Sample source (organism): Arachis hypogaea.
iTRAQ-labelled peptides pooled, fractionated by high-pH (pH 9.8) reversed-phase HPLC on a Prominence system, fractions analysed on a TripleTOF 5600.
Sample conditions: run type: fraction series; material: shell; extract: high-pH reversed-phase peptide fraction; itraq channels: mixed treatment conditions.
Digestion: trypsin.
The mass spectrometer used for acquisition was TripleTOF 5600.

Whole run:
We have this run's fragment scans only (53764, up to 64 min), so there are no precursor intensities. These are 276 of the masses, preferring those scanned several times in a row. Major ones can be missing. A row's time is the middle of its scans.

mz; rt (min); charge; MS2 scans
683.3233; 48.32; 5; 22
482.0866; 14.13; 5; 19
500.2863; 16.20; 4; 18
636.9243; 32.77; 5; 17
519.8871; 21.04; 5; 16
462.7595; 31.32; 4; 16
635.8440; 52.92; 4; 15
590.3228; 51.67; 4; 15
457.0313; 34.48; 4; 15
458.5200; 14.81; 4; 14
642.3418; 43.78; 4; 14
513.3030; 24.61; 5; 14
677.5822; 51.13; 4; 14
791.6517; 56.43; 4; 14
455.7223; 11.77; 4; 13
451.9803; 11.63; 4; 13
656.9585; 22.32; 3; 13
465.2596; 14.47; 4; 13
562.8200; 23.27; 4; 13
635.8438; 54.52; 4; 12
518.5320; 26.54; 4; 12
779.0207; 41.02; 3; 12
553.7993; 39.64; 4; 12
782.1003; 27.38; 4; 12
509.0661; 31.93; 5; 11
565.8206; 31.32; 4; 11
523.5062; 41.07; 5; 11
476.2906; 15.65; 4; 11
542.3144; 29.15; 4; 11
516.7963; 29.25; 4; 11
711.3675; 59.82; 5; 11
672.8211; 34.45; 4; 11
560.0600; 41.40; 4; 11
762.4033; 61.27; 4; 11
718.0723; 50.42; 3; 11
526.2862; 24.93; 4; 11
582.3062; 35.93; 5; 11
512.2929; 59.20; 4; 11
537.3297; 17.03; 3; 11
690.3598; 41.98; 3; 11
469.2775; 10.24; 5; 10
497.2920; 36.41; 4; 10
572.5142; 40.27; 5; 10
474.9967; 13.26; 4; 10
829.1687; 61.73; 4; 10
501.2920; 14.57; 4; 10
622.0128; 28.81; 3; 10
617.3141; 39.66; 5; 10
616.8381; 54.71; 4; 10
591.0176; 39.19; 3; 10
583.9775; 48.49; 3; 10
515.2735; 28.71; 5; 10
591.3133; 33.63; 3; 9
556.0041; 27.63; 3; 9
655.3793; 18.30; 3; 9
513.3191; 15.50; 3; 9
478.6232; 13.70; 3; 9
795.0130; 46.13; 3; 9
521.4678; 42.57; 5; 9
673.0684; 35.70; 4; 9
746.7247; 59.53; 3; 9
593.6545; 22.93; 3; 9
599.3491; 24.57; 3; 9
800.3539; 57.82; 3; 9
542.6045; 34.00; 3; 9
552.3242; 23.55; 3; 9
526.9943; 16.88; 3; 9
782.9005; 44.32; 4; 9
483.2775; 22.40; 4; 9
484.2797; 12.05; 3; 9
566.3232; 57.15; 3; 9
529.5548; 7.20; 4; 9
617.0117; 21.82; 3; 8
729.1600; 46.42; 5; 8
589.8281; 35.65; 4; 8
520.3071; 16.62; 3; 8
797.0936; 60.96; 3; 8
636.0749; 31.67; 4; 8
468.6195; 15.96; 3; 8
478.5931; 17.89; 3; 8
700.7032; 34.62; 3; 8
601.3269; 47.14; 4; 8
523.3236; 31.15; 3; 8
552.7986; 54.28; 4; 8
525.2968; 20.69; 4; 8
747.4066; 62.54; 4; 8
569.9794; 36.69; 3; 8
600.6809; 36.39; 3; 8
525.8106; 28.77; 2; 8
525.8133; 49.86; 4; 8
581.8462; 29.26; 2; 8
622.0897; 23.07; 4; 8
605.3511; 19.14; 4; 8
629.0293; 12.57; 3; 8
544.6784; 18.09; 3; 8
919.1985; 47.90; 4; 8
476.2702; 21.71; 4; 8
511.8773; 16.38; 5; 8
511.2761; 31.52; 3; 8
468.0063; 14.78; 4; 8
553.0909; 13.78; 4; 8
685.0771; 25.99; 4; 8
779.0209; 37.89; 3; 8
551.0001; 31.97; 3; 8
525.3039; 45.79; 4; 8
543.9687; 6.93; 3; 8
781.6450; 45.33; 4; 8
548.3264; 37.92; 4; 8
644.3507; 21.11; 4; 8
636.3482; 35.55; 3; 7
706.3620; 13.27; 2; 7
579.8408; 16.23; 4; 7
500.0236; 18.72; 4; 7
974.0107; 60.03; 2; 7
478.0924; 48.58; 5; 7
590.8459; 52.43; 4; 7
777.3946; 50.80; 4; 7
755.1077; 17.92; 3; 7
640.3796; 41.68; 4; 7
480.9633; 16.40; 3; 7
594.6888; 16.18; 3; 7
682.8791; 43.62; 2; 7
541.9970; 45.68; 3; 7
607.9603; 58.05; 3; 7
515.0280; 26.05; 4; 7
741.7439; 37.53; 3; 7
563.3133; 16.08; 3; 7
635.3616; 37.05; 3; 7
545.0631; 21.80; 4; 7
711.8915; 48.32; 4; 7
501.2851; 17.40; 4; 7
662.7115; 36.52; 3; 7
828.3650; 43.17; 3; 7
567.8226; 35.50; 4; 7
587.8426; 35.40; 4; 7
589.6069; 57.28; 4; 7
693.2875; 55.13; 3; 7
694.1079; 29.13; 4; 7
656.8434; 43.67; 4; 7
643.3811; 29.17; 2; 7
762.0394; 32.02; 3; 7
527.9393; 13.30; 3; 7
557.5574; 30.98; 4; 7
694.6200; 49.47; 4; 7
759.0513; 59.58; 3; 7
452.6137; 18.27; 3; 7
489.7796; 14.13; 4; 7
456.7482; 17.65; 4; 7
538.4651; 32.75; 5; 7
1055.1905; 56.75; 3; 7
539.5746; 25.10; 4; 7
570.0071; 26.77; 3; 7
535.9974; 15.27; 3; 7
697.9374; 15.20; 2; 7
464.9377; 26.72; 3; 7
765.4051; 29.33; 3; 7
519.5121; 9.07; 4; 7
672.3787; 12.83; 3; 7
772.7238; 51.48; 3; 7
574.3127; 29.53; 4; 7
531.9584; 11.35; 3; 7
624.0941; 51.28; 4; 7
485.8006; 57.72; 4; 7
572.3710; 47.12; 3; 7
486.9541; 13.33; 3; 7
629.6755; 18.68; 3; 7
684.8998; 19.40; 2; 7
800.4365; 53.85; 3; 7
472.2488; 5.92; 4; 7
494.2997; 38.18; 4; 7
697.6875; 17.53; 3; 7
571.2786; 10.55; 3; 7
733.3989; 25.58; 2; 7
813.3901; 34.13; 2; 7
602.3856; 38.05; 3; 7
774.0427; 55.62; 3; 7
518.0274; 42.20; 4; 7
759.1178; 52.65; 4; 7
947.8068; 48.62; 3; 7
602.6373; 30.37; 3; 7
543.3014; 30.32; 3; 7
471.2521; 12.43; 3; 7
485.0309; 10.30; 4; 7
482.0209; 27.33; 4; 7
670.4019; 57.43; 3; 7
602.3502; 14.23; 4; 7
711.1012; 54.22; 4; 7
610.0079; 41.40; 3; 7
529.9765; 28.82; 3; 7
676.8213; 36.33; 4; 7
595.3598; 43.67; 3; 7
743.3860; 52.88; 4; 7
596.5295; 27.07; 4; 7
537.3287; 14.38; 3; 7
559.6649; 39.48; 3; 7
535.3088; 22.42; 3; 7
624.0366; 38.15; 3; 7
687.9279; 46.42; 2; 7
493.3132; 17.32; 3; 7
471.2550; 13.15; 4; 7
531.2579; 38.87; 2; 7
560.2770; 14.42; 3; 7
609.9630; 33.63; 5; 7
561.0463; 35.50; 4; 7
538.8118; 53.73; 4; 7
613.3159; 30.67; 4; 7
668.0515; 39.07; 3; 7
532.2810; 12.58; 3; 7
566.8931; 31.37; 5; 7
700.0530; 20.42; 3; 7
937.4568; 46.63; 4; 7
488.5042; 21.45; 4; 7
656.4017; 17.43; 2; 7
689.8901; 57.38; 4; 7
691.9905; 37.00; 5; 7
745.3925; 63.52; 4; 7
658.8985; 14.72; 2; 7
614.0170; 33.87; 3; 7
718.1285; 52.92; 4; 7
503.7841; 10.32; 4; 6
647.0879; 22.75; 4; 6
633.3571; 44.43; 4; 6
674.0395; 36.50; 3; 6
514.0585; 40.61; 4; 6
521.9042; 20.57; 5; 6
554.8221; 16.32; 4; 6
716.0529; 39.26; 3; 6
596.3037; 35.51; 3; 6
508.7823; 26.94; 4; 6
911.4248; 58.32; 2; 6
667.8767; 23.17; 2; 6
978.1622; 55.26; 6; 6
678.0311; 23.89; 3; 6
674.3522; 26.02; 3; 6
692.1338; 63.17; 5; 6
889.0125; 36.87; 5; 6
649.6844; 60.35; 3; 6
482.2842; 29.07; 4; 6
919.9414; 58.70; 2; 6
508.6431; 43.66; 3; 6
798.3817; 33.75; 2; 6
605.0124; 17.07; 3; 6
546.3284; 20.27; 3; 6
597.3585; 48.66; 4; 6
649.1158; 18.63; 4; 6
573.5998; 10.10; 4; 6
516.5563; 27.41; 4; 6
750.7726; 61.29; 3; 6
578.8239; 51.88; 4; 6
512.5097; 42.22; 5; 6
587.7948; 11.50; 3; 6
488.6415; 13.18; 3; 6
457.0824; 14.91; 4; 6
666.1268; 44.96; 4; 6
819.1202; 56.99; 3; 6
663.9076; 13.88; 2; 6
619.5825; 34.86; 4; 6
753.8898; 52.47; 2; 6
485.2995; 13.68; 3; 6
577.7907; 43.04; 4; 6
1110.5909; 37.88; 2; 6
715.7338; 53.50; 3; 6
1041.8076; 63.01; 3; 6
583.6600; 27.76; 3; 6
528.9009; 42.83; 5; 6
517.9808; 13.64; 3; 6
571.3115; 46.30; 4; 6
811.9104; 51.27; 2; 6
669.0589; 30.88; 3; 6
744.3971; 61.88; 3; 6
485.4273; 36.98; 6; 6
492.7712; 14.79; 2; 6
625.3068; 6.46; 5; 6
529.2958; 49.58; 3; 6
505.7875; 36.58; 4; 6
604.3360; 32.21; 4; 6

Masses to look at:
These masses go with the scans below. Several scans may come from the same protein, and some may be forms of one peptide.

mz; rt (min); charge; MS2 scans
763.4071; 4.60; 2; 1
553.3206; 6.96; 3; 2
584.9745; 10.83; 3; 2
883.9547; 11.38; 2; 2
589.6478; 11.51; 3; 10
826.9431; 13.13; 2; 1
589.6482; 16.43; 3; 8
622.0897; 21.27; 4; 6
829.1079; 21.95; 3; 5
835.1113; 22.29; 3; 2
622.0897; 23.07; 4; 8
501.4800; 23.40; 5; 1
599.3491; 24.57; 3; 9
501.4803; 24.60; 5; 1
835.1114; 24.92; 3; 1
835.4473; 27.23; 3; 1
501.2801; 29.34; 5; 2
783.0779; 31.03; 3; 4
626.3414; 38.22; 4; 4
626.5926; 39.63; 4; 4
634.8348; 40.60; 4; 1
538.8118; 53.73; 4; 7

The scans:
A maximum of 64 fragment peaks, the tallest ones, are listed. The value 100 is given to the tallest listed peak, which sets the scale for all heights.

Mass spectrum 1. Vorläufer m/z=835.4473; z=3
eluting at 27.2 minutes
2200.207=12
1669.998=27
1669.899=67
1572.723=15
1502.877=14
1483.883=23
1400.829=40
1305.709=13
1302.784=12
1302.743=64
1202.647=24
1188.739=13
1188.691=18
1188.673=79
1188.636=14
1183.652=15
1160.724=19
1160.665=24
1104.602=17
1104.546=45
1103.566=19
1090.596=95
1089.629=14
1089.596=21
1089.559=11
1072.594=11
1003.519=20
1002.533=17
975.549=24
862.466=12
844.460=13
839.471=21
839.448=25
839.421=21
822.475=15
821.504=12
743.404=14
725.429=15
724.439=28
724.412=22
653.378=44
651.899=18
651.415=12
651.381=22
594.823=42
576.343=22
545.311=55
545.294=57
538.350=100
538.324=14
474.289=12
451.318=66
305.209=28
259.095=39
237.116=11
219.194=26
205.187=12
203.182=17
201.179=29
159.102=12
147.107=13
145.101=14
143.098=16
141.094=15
Assigned peaks: y1 451.318; y2 538.350; b7^2 545.294; b2 576.343; b9^2 651.381; y3 653.378; y4 724.412; b4-H2O 743.404; y5 839.448; b5-H2O 844.460; b5 862.466; b6 975.549; b7 1089.596; b7 13C 1090.596; y7 1103.566; a8 1160.665; b8 1188.673; b10 1400.829; b11-H2O 1483.883
Possible peptides:
1) [+304.2054]-RDGQTLNVLVTYDAN[+0.9840]SK[+304.2054] at M+1 (moderate)
From: Legume lectin domain-containing protein (Ahy_A09g041438, A0A445BCR7), if the peptide is right

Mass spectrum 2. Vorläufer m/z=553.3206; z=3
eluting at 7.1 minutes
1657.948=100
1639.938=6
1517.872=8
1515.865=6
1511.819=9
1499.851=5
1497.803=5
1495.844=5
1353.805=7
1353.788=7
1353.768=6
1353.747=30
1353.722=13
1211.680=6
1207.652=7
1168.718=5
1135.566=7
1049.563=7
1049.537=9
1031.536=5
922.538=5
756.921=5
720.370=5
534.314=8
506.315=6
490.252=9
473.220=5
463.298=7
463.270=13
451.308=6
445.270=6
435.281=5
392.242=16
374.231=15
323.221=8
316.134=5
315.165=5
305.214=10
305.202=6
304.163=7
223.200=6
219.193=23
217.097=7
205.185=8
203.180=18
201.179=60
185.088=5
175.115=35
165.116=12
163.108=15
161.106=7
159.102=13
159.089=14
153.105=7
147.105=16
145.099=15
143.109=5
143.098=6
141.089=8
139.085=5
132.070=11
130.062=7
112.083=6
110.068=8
Assigned peaks: imm W 159.089; y2 304.163; cleaved tag 305.214; b1 392.242; a2 435.281; b2-H2O 445.270; y3-NH3 473.220; a3 506.315; b3 534.314; y4 922.538; b6 1168.718; parent 1657.948
Possible peptides:
1) [+304.2054]-SAATTK[+304.2054]WER (strong)
From: Legume lectin domain-containing protein (Ahy_A09g041438, A0A445BCR7)

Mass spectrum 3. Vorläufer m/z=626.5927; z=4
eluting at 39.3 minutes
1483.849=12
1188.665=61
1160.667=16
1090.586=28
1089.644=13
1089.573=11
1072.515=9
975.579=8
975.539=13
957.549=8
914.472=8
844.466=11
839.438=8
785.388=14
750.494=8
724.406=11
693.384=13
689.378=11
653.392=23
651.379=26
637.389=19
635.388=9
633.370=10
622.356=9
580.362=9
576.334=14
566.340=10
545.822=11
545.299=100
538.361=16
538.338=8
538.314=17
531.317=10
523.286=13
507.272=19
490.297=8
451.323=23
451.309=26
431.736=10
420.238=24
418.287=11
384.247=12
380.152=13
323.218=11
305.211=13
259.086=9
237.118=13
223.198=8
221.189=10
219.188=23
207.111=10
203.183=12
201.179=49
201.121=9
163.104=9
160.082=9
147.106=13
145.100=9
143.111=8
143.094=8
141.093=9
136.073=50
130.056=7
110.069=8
Assigned peaks: cleaved tag 305.211; b5^2 431.736; y1 451.323; y2 538.361; b7^2 545.299; b2 576.334; b3 633.370; b9^2 651.379; y4 724.406; y5 839.438; b5-H2O 844.466; b6-H2O 957.549; b6 975.539; a8 1160.667; b8 1188.665; b11-H2O 1483.849
Possible peptides:
1) [+304.2054]-RN[+0.9840]GQTLNVLVTYDAN[+0.9840]SK[+304.2054] (strong)
From: a variant or close relative of Legume lectin domain-containing protein (Ahy_A09g041438, A0A445BCR7)

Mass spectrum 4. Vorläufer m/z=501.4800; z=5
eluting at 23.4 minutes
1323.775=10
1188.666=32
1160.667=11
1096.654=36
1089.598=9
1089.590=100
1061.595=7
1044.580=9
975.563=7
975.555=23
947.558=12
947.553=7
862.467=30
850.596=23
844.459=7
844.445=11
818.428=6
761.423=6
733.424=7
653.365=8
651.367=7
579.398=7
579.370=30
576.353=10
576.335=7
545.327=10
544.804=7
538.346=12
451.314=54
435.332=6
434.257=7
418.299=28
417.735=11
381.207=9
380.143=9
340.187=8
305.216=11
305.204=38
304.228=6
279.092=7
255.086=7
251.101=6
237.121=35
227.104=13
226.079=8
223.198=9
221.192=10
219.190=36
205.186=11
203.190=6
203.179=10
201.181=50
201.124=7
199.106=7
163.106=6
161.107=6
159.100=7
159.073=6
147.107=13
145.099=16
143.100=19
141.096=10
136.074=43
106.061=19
Assigned peaks: imm Y 136.074; internal TYD 380.143; b4^2 381.207; y1 451.314; y2 538.346; b2 576.335; b9^2 651.367; a4 733.424; b4 761.423; b5-H2O 844.459; b5 862.467; a6 947.553; b6 975.555; a7 1061.595; b7 1089.598; a8 1160.667; b8 1188.666
Possible peptides:
1) [+304.2054]-RN[+0.9840]GQTLNVLVTYDANSK[+304.2054] at M+1 (weak)
2) [+304.2054]-RDGQTLNVLVTYDANSK[+304.2054] at M+1 (very weak)
3) [+304.2054]-RN[+0.9840]GQTLNVLVTYDAN[+0.9840]SK[+304.2054] (very weak)
From: a variant or close relative of Legume lectin domain-containing protein (Ahy_A09g041438, A0A445BCR7), if the peptide is right

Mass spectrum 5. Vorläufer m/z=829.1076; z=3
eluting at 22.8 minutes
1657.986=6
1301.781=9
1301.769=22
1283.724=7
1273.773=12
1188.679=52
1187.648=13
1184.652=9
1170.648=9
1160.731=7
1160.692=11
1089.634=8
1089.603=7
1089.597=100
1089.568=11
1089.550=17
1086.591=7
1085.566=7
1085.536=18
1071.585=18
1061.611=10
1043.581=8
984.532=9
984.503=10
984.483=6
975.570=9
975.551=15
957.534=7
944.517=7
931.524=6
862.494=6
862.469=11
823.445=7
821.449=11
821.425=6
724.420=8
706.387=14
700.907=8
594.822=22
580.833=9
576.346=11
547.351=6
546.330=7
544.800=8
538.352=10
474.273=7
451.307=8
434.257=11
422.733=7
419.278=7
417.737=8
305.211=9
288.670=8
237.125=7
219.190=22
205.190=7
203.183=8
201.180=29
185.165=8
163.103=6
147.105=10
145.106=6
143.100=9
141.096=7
Assigned peaks: b2^2 288.670; cleaved tag 305.211; b5-H2O^2 422.733; y2 538.352; b2 576.346; b10^2 700.907; y5 821.425; parent-NH3^3 823.445; b5 862.469; b6-H2O 957.534; b6 975.551; y6 984.503; b7-H2O 1071.585; y7 1085.536; b7 1089.597; b8-H2O 1170.648; b8 1188.679; b9-H2O 1283.724; b9 1301.769
Possible peptides:
1) [+304.2054]-RDGQTLNVLVTYDAN[-17.0265]SK[+304.2054] (moderate)
From: Legume lectin domain-containing protein (Ahy_A09g041438, A0A445BCR7), if the peptide is right

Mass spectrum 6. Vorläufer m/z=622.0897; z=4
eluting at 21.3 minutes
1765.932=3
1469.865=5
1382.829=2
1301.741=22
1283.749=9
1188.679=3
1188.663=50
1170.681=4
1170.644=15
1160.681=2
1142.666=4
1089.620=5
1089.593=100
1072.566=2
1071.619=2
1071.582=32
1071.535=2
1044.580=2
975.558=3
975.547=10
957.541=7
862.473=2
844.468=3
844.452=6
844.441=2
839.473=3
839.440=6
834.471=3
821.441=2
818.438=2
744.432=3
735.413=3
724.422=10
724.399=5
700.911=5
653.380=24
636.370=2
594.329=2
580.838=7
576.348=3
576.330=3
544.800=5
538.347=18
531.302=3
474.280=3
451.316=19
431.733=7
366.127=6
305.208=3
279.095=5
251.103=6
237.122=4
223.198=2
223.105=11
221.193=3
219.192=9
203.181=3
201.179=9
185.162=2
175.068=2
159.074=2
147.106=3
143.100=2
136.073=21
Assigned peaks: internal YD-CO 251.103; internal YD 279.095; b5^2 431.733; y1 451.316; y2 538.347; b2 576.348; b10^2 700.911; y5 821.441; a5 834.471; b5-H2O 844.452; b5 862.473; b6-H2O 957.541; b6 975.547; b7-H2O 1071.582; b7-NH3 1072.566; b7 1089.593; b8-H2O 1170.644; b8 1188.663; b9-H2O 1283.749; b9 1301.741
Possible peptides:
1) [+304.2054]-RDGQTLNVLVTYDAN[-17.0265]SK[+304.2054] (moderate)
From: Legume lectin domain-containing protein (Ahy_A09g041438, A0A445BCR7), if the peptide is right

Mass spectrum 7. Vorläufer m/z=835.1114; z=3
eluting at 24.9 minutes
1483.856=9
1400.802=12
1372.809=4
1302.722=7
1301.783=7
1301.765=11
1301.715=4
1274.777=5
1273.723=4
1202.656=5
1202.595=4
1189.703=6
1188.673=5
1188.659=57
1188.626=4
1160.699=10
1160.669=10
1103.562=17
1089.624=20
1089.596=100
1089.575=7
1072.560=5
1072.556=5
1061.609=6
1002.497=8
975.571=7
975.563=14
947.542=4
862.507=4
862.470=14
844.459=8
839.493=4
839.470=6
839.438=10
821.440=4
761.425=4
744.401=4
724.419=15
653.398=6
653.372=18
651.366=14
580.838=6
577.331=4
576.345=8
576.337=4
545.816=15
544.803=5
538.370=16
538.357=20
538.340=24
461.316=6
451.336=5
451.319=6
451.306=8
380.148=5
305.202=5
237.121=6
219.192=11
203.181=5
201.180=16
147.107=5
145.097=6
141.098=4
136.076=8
The same neutral mass as scan 3, in a different charge state, but 14 min earlier. Recurring here: that scan's b2, b8, b9^2, y1, y2, y4 and y5.
Assigned peaks: imm Y 136.076; internal TYD 380.148; y1 451.319; b1 461.316; y2 538.357; b2 576.337; b9^2 651.366; y3 653.372; y4 724.419; b4-NH3 744.401; b4 761.425; y12^2 821.440; y5 839.438; b5-H2O 844.459; b5 862.470; b6 975.563; y6 1002.497; b7-NH3 1072.560; b7 1089.596; y7 1103.562; a8 1160.669; b8 1188.659; b9 1301.765; b10 1400.802; b11-H2O 1483.856
Possible peptides:
1) [+304.2054]-RN[+0.9840]GQTLNVLVTYDAN[+0.9840]SK[+304.2054] (strong)
From: a variant or close relative of Legume lectin domain-containing protein (Ahy_A09g041438, A0A445BCR7)

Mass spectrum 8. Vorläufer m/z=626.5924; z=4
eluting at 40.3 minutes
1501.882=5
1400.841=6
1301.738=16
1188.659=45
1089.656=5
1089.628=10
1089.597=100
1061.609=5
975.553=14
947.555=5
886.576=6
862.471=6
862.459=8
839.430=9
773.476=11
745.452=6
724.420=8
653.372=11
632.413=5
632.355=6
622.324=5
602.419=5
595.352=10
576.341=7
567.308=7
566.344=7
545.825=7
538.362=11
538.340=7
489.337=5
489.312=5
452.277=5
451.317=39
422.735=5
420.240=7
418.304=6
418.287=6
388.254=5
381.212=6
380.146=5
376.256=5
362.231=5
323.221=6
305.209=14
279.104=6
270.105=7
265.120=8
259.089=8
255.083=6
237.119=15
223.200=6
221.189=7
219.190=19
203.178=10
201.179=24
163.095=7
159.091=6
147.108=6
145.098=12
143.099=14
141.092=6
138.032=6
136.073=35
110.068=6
Same precursor as scan 3. Shared peaks include scan 3's b2, b6, b8, y1, y4 and y5.
Assigned peaks: imm Y 136.073; internal TY 265.120; internal TYD 380.146; b4^2 381.212; b5-H2O^2 422.735; y1 451.317; y2 538.340; b2 576.341; y3 653.372; y4 724.420; y5 839.430; b5 862.471; a6 947.555; b6 975.553; b7 1089.597; b8 1188.659; b9 1301.738; b10 1400.841; b11 1501.882
Possible peptides:
1) [+304.2054]-RN[+0.9840]GQTLNVLVTYDAN[+0.9840]SK[+304.2054] (strong)
From: a variant or close relative of Legume lectin domain-containing protein (Ahy_A09g041438, A0A445BCR7)

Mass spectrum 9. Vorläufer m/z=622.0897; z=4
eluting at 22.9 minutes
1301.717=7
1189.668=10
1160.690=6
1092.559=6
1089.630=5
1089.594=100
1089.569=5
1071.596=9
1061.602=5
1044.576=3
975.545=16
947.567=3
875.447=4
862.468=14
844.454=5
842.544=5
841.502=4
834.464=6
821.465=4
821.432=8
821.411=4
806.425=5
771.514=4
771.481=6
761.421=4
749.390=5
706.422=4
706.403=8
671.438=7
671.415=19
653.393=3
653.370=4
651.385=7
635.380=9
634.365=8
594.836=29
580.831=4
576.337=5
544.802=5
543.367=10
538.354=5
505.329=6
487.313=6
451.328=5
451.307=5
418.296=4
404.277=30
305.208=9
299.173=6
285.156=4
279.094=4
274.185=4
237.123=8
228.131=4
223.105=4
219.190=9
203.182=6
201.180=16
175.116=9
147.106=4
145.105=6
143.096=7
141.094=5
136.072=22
Assigned peaks: y2 538.354; b2 576.337; b8^2 594.836; b9^2 651.385; y4 706.403; b4 761.421; y5 821.432; b5-H2O 844.454; b5 862.468; b6 975.545; a7 1061.602; b7-H2O 1071.596; b7 1089.594
Possible peptides:
1) [+304.2054]-RDGQTLNVLVTYDAN[-17.0265]SK[+304.2054] (moderate)
From: Legume lectin domain-containing protein (Ahy_A09g041438, A0A445BCR7), if the peptide is right

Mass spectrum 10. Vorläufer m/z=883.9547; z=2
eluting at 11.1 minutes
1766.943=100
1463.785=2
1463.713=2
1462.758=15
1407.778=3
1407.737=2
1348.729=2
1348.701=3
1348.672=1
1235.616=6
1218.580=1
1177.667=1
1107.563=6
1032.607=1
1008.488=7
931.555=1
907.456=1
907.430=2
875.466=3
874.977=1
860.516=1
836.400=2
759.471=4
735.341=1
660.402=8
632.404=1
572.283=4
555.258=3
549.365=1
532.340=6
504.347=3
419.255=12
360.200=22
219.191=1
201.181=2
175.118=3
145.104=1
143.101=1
Assigned peaks: y1 175.118; y3 360.200; b1 419.255; a2 504.347; b2 532.340; y5-NH3 555.258; y5 572.283; a3 632.404; b3 660.402; y6 735.341; b4 759.471; y7 836.400; b5 860.516; parent-H2O^2 874.977; parent-NH3^2 875.466; y8 907.430; b6 931.555; y9 1008.488; b7 1032.607; y10 1107.563; b8-H2O 1177.667; y11-NH3 1218.580; y11 1235.616; y12 1348.672; b10 1407.737; parent 1766.943
Possible peptides:
1) [+304.2054]-NLQVTATYPDGQR (very strong)
From: Legume lectin domain-containing protein (Ahy_A09g041438, A0A445BCR7)

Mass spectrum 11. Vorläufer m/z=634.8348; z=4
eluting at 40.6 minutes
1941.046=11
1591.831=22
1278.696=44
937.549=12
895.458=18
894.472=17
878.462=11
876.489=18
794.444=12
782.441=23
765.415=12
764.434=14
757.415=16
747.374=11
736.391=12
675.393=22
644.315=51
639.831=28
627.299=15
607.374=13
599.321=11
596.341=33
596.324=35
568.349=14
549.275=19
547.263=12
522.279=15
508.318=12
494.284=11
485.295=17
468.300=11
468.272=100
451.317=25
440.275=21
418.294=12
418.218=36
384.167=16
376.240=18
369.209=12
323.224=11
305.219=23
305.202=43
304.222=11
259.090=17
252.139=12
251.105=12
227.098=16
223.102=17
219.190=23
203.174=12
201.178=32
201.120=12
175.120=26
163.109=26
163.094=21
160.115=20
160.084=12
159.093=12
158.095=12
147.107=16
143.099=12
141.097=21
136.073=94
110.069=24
Assigned peaks: imm H 110.069; imm Y 136.073; y1-NH3 158.095; imm W 159.093; y1 175.120; internal SY 251.105; y3 418.218; a1 440.275; b1 468.272; internal LRDH 522.279; y4 547.263; a2 568.349; b2 596.341; y5-NH3 627.299; y10^2 639.831; y5 644.315; b10^2 764.434; b4-NH3 765.415; b4 782.441; y7 894.472; y13 1591.831
Possible peptides:
1) [+304.2054]-YQVSYVVDLRDHLPEWGR (very strong)
From: Legume lectin domain-containing protein (Ahy_A09g041438, A0A445BCR7)

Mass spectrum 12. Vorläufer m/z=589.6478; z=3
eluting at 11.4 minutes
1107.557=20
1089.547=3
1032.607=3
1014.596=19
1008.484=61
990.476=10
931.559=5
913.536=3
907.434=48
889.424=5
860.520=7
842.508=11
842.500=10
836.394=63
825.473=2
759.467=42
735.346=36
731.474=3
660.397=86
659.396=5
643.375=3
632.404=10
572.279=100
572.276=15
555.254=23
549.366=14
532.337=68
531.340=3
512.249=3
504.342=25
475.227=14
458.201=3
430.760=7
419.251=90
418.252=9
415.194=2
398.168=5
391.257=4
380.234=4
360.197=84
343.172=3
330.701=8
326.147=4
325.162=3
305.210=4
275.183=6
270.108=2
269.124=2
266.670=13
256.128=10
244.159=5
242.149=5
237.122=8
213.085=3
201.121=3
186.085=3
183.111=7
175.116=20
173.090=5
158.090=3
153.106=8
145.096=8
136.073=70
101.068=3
Same neutral mass as scan 10, in a different charge state and at about the same time. Shared peaks include that scan's y1, y3, y5, y6, y7, y8, y9 and y10.
Assigned peaks: imm Y 136.073; y1-NH3 158.090; y1 175.116; internal LQ 242.149; internal PDG 270.108; y3-NH3 343.172; y3 360.197; a1 391.257; internal PDGQ 398.168; b1 419.251; y4-NH3 458.201; y4 475.227; a2 504.342; b2 532.337; y5-NH3 555.254; y5 572.279; a3 632.404; b3-NH3 643.375; b3 660.397; a4 731.474; y6 735.346; b4 759.467; y7 836.394; b5-H2O 842.500; b5 860.520; y8-H2O 889.424; y8 907.434; b6-H2O 913.536; b6 931.559; y9-H2O 990.476; y9 1008.484; b7-H2O 1014.596; b7 1032.607; y10-H2O 1089.547; y10 1107.557
Possible peptides:
1) [+304.2054]-NLQVTATYPDGQR (very strong)
From: Legume lectin domain-containing protein (Ahy_A09g041438, A0A445BCR7)

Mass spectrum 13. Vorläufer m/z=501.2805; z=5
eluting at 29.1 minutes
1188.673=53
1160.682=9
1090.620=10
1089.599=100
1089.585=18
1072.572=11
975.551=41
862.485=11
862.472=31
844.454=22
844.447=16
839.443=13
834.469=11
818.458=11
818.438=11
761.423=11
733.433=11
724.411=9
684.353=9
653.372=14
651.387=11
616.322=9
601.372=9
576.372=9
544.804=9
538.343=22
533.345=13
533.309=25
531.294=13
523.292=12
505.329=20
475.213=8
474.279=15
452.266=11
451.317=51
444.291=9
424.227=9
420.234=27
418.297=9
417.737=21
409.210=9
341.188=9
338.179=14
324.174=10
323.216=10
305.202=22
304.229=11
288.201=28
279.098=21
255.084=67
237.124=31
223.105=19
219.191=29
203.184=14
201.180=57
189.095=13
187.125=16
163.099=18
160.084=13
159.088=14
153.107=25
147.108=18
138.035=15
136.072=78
Assigned peaks: y1 451.317; y2 538.343; b9^2 651.387; b4 761.423; b5-H2O 844.454; b5 862.472; y13-H2O^2 862.485; b6 975.551; b7-NH3 1072.572; b7 1089.599; b8 1188.673
Possible peptides:
1) [+304.2054]-RDGQTLNVLVTYDANSK[+304.2054] (strong)
From: Legume lectin domain-containing protein (Ahy_A09g041438, A0A445BCR7)

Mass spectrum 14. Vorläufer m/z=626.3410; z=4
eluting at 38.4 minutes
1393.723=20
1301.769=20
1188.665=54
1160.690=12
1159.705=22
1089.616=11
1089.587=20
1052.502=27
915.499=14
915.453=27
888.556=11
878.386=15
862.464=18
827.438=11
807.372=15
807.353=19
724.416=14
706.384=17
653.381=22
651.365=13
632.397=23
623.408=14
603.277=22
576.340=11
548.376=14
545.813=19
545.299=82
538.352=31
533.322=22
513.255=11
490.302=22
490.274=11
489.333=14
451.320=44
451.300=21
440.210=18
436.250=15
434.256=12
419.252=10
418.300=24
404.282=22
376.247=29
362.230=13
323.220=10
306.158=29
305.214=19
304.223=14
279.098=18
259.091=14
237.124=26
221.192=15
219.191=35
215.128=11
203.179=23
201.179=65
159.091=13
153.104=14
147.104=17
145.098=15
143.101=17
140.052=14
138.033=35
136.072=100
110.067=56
Same neutral mass as scan 13, at another charge, but 9 min later. Recurring here: that scan's b5, b7, b8, y1 and y2.
Assigned peaks: cleaved tag 305.214; y1 451.320; y2 538.352; b7^2 545.299; b2 576.340; b9^2 651.365; b5 862.464; b7 1089.587; b8 1188.665; b9 1301.769
Possible peptides:
1) [+304.2054]-RDGQTLNVLVTYDANSK[+304.2054] (strong)
From: Legume lectin domain-containing protein (Ahy_A09g041438, A0A445BCR7)

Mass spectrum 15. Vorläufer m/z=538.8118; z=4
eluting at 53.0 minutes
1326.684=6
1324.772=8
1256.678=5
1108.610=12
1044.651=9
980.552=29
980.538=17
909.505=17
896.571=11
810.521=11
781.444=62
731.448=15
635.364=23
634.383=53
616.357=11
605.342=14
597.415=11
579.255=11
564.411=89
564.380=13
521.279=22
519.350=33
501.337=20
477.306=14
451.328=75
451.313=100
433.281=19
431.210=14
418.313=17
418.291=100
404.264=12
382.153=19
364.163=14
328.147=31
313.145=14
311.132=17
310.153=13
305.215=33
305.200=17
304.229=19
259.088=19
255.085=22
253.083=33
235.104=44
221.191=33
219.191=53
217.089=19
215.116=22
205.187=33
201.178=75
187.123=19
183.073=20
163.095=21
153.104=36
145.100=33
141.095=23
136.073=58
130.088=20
Assigned peaks: cleaved tag 305.215; b1 418.291; y1 451.313; b2-H2O 501.337; b2 519.350; y2 564.411; b3-H2O 616.357; b3 634.383; b4 781.444; b5 909.505; b6 980.538; y6 1044.651; b7 1108.610
Possible peptides:
1) [+304.2054]-LTN[+0.9840]FQAQFSFVIK[+304.2054] (very strong)
From: Legume lectin domain-containing protein (Ahy_A09g041438, A0A445BCR7)

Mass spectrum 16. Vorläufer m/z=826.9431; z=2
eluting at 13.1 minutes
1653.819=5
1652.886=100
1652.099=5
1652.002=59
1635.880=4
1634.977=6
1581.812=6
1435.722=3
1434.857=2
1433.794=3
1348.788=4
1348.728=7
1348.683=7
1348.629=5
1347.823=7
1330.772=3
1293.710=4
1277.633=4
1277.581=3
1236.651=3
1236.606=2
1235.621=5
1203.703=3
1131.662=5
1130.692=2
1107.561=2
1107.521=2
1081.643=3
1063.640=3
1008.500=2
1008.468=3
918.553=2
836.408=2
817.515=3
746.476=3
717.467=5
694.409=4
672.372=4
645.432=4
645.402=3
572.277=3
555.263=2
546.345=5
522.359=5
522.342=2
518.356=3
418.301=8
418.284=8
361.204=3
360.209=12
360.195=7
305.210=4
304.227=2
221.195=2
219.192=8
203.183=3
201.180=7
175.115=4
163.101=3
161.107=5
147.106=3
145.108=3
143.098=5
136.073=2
Compared with scan 10, this peptide measures about 114.02 Da lighter. The peaks in common include scan 10's y1, y3, y5, y7, y9, y10 and y11. Shifted by that mass: that scan's b5 to 746.476 (b4 here), b6 to 817.515 (b5 here), b10 to 1293.710 (b9 here).
Assigned peaks: imm Y 136.073; y1 175.115; y3 360.195; b1 418.301; a2 518.356; b2 546.345; y5-NH3 555.263; y5 572.277; b3 645.432; b4 746.476; b5 817.515; y7 836.408; b6 918.553; y9 1008.468; b7 1081.643; y10 1107.561; y11 1235.621; b9 1293.710
Possible peptides:
1) [+304.2054]-LQVTATYPDGQR (strong)
From: Legume lectin domain-containing protein (Ahy_A09g041438, A0A445BCR7)

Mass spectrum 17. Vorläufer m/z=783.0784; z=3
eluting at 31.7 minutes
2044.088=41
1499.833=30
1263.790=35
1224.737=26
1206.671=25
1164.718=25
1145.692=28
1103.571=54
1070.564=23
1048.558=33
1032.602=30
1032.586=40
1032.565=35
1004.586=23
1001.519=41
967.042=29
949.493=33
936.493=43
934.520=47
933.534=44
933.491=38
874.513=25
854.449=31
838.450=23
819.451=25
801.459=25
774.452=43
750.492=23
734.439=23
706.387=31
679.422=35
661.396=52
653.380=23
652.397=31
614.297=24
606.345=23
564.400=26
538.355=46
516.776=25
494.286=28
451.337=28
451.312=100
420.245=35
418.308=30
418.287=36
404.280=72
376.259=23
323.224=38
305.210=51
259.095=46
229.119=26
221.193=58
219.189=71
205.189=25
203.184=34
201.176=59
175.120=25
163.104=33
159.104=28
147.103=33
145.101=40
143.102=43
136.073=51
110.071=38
Relative to scan 7, the neutral mass is about 156.10 Da lighter. Shared peaks include scan 7's y1, y2, y3 and y7. Shifted by that mass: scan 7's b2 to 420.245 (b1 here), b6 to 819.451 (b5 here), b7 to 933.491 (b6 here), b8 to 1032.565 (b7 here).
Assigned peaks: imm Y 136.073; b1 420.245; y1 451.312; y2 538.355; y3 653.380; b5 819.451; b6 933.491; b7 1032.565; y7 1103.571
Possible peptides:
1) [+304.2054]-N[+0.9840]GQTLNVLVTYDAN[+0.9840]SK[+304.2054] (weak)
From: a variant or close relative of Legume lectin domain-containing protein (Ahy_A09g041438, A0A445BCR7), if the peptide is right

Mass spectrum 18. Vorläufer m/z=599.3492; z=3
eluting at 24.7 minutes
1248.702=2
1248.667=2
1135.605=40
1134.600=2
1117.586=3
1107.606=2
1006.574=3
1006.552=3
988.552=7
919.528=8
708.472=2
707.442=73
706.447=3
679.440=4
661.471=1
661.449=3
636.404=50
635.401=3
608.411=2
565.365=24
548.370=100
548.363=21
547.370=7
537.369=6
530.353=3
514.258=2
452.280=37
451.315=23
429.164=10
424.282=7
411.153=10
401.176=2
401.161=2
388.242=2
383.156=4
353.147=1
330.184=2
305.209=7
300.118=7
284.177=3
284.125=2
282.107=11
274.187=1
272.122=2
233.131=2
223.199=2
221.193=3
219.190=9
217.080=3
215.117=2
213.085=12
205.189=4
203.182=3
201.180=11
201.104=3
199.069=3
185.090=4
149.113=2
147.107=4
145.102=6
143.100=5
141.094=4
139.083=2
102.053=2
Assigned peaks: internal SE-H2O 199.069; internal PD 213.085; internal SE 217.080; internal PDS-H2O 282.107; internal APD 284.125; internal PDS 300.118; a1 424.282; internal PDSE 429.164; y1 451.315; b1 452.280; a2 537.369; y2 548.370; b2 565.365; a3 608.411; b3 636.404; y3 661.449; a4 679.440; b4 707.442; b6 919.528; b7-H2O 988.552; b7 1006.552; a8 1107.606; b8-H2O 1117.586; b8 1135.605; b9 1248.667
Possible peptides:
1) [+304.2054]-FIAAPDSEIPK[+304.2054] (very strong)
From: Legume lectin domain-containing protein (Ahy_A09g041438, A0A445BCR7)

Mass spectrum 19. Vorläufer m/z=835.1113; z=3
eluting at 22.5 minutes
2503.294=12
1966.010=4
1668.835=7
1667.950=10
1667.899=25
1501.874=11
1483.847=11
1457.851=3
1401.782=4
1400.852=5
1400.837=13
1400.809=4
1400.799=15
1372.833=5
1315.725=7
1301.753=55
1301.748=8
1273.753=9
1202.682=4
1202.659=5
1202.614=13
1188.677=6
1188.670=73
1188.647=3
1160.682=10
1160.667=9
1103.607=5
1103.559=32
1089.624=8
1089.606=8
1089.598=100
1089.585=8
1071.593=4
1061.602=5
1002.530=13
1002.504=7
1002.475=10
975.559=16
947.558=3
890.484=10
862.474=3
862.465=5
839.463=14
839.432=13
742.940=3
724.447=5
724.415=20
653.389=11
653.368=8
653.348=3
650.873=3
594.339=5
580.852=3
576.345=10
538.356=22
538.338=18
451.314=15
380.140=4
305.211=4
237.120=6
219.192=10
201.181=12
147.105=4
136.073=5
The same precursor as scan 7, but 2 min earlier. The peaks in common include that scan's b10, y1, y2, y3, y4, y5, y6 and y7.
Assigned peaks: imm Y 136.073; cleaved tag 305.211; y1 451.314; y2 538.356; b2 576.345; y3 653.368; y4 724.415; y5 839.432; b5 862.465; b13^2 890.484; a6 947.558; b6 975.559; y6 1002.504; a7 1061.602; b7-H2O 1071.593; b7 1089.598; y7 1103.559; a8 1160.667; b8 1188.670; y8 1202.614; a9 1273.753; b9 1301.748; y9 1315.725; b10 1400.809; b11-H2O 1483.847; b11 1501.874; b15 1966.010
Possible peptides:
1) [+304.2054]-RN[+0.9840]GQTLNVLVTYDAN[+0.9840]SK[+304.2054] (strong)
From: a variant or close relative of Legume lectin domain-containing protein (Ahy_A09g041438, A0A445BCR7)

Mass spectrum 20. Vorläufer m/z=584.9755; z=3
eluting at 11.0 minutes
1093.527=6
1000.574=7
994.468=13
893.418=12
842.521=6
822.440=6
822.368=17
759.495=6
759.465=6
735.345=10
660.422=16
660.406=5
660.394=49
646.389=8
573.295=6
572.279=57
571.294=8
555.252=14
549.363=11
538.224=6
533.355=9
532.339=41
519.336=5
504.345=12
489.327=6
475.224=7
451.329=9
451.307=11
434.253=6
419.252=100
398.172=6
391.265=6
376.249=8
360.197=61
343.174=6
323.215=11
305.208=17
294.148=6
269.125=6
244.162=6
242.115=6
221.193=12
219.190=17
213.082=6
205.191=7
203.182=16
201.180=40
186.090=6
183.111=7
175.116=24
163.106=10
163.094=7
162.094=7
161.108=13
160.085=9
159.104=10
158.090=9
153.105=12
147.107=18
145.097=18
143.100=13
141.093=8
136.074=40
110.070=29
Assigned peaks: imm Y 136.074; y1-NH3 158.090; y1 175.116; y3-NH3 343.174; y3 360.197; a1 391.265; b1 419.252; y4 475.224; a2 504.345; b2 532.339; y5-NH3 555.252; y5 572.279; b3 660.394; y6 735.345; b4 759.465; y7 822.368; y8 893.418; y9 994.468; b7-H2O 1000.574; y10 1093.527
Possible peptides:
1) [+304.2054]-NLQVTASYPDGQR (very strong)
From: a variant or close relative of Legume lectin domain-containing protein (Ahy_A09g041438, A0A445BCR7)

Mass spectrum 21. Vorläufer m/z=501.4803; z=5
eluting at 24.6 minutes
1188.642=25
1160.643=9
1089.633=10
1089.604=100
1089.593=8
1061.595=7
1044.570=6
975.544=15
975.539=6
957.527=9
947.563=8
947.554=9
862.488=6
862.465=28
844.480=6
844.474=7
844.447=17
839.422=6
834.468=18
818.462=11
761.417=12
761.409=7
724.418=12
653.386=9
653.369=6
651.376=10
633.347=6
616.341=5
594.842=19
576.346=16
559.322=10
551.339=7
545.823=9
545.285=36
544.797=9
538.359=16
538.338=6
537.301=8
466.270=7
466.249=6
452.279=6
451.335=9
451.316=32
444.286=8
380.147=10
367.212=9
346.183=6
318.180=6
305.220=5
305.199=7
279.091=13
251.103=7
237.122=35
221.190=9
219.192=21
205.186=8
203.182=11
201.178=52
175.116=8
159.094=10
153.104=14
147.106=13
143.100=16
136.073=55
Same neutral mass as scan 3, at another charge, but 15 min earlier. The peaks in common include scan 3's b2, b6, b8, b9^2, y1, y2 and y4.
Assigned peaks: imm Y 136.073; internal TYD 380.147; y1 451.316; y2 538.359; b2-NH3 559.322; b2 576.346; b8^2 594.842; b3-NH3 616.341; b9^2 651.376; y3 653.369; y4 724.418; b4 761.417; a5 834.468; b5-H2O 844.447; b5 862.465; a6 947.554; b6-H2O 957.527; b6 975.544; a7 1061.595; b7 1089.593; b8 1188.642
Possible peptides:
1) [+304.2054]-RN[+0.9840]GQTLNVLVTYDAN[+0.9840]SK[+304.2054] (moderate)
2) [+304.2054]-RN[+0.9840]GQTLNVLVTYDANSK[+304.2054] at M+1 (very weak)
From: a variant or close relative of Legume lectin domain-containing protein (Ahy_A09g041438, A0A445BCR7)

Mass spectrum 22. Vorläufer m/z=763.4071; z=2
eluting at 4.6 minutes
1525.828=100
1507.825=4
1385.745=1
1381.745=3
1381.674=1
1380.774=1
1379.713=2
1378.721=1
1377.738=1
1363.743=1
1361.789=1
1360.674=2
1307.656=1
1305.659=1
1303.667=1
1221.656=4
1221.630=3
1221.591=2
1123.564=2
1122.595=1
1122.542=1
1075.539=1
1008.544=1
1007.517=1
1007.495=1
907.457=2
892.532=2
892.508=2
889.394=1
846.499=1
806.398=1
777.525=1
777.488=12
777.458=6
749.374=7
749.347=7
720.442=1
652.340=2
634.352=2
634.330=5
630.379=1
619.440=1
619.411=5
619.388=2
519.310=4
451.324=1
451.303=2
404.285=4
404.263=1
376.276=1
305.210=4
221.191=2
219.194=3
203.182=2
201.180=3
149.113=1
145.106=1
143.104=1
Assigned peaks: b1 404.285; y1 451.324; b2 519.310; y3 619.411; b3 634.330; y4 720.442; b4 749.374; y5 777.488; b5 806.398; y6 892.508; y7 1007.517; b8 1075.539; y8 1122.542
Possible peptides:
1) [+304.2054]-VDDN[+0.9840]GTPAK[+304.2054] (very strong)
From: Legume lectin domain-containing protein (Ahy_A09g041438, A0A445BCR7)

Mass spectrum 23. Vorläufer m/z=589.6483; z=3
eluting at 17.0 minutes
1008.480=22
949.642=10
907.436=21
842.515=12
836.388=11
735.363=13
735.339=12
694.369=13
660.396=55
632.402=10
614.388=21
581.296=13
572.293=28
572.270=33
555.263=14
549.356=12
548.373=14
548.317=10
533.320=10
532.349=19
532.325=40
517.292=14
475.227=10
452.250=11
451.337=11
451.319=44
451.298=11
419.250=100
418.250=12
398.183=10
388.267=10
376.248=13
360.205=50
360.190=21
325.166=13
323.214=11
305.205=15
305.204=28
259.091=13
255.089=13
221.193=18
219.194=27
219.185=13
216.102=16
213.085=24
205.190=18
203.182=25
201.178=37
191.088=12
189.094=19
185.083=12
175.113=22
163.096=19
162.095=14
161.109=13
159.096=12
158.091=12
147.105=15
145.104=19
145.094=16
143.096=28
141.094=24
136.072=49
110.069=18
Same precursor as scan 12, but 6 min later. The peaks in common include scan 12's b3, y3, y4, y5, y6, y7, y8 and y9.
Assigned peaks: y1-NH3 158.091; y3 360.205; b1 419.250; y4 475.227; b2 532.349; y5 572.270; a3 632.402; b3 660.396; y6 735.339; y7 836.388; b5-H2O 842.515; y8 907.436; y9 1008.480
Possible peptides:
1) [+304.2054]-NLQVTATYPDGQR (very strong)
From: Legume lectin domain-containing protein (Ahy_A09g041438, A0A445BCR7)

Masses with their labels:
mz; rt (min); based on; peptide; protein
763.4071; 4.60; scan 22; [+304.2054]-VDDN[+0.9840]GTPAK[+304.2054]; Legume lectin domain-containing protein (A0A445BCR7)
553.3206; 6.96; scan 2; [+304.2054]-SAATTK[+304.2054]WER; Legume lectin domain-containing protein (A0A445BCR7)
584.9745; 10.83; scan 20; [+304.2054]-NLQVTASYPDGQR; a variant or close relative of Legume lectin domain-containing protein (A0A445BCR7)
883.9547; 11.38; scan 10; [+304.2054]-NLQVTATYPDGQR; Legume lectin domain-containing protein (A0A445BCR7)
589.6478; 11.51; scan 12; [+304.2054]-NLQVTATYPDGQR; Legume lectin domain-containing protein (A0A445BCR7)
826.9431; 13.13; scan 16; [+304.2054]-LQVTATYPDGQR; Legume lectin domain-containing protein (A0A445BCR7)
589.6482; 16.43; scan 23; [+304.2054]-NLQVTATYPDGQR; Legume lectin domain-containing protein (A0A445BCR7)
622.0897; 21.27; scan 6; [+304.2054]-RDGQTLNVLVTYDAN[-17.0265]SK[+304.2054] (uncertain); Legume lectin domain-containing protein (A0A445BCR7), if the peptide is right
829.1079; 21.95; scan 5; [+304.2054]-RDGQTLNVLVTYDAN[-17.0265]SK[+304.2054] (uncertain); Legume lectin domain-containing protein (A0A445BCR7), if the peptide is right
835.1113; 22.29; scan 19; [+304.2054]-RN[+0.9840]GQTLNVLVTYDAN[+0.9840]SK[+304.2054]; a variant or close relative of Legume lectin domain-containing protein (A0A445BCR7)
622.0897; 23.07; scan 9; [+304.2054]-RDGQTLNVLVTYDAN[-17.0265]SK[+304.2054] (uncertain); Legume lectin domain-containing protein (A0A445BCR7), if the peptide is right
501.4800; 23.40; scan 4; [+304.2054]-RN[+0.9840]GQTLNVLVTYDANSK[+304.2054] at M+1 (only a guess); a variant or close relative of Legume lectin domain-containing protein (A0A445BCR7), if the peptide is right
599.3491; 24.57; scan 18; [+304.2054]-FIAAPDSEIPK[+304.2054]; Legume lectin domain-containing protein (A0A445BCR7)
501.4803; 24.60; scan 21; [+304.2054]-RN[+0.9840]GQTLNVLVTYDAN[+0.9840]SK[+304.2054] (uncertain); a variant or close relative of Legume lectin domain-containing protein (A0A445BCR7)
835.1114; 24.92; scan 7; [+304.2054]-RN[+0.9840]GQTLNVLVTYDAN[+0.9840]SK[+304.2054]; a variant or close relative of Legume lectin domain-containing protein (A0A445BCR7)
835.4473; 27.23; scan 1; [+304.2054]-RDGQTLNVLVTYDAN[+0.9840]SK[+304.2054] at M+1 (uncertain); Legume lectin domain-containing protein (A0A445BCR7), if the peptide is right
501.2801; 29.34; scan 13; [+304.2054]-RDGQTLNVLVTYDANSK[+304.2054]; Legume lectin domain-containing protein (A0A445BCR7)
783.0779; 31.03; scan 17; [+304.2054]-N[+0.9840]GQTLNVLVTYDAN[+0.9840]SK[+304.2054] (uncertain); a variant or close relative of Legume lectin domain-containing protein (A0A445BCR7), if the peptide is right
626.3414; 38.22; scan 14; [+304.2054]-RDGQTLNVLVTYDANSK[+304.2054]; Legume lectin domain-containing protein (A0A445BCR7)
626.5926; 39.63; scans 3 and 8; [+304.2054]-RN[+0.9840]GQTLNVLVTYDAN[+0.9840]SK[+304.2054]; a variant or close relative of Legume lectin domain-containing protein (A0A445BCR7)
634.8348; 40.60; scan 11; [+304.2054]-YQVSYVVDLRDHLPEWGR; Legume lectin domain-containing protein (A0A445BCR7)
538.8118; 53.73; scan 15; [+304.2054]-LTN[+0.9840]FQAQFSFVIK[+304.2054]; Legume lectin domain-containing protein (A0A445BCR7)

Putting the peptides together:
- Scans 2, 3, 7, 8, 10, 11, 12, 13, 14, 15, 16, 18, 19, 20, 21, 22 and 23: 10 peptides of Legume lectin domain-containing protein (Ahy_A09g041438, A0A445BCR7) or of its close relatives. Scans 1, 4, 5, 6, 9 and 17 may belong here too.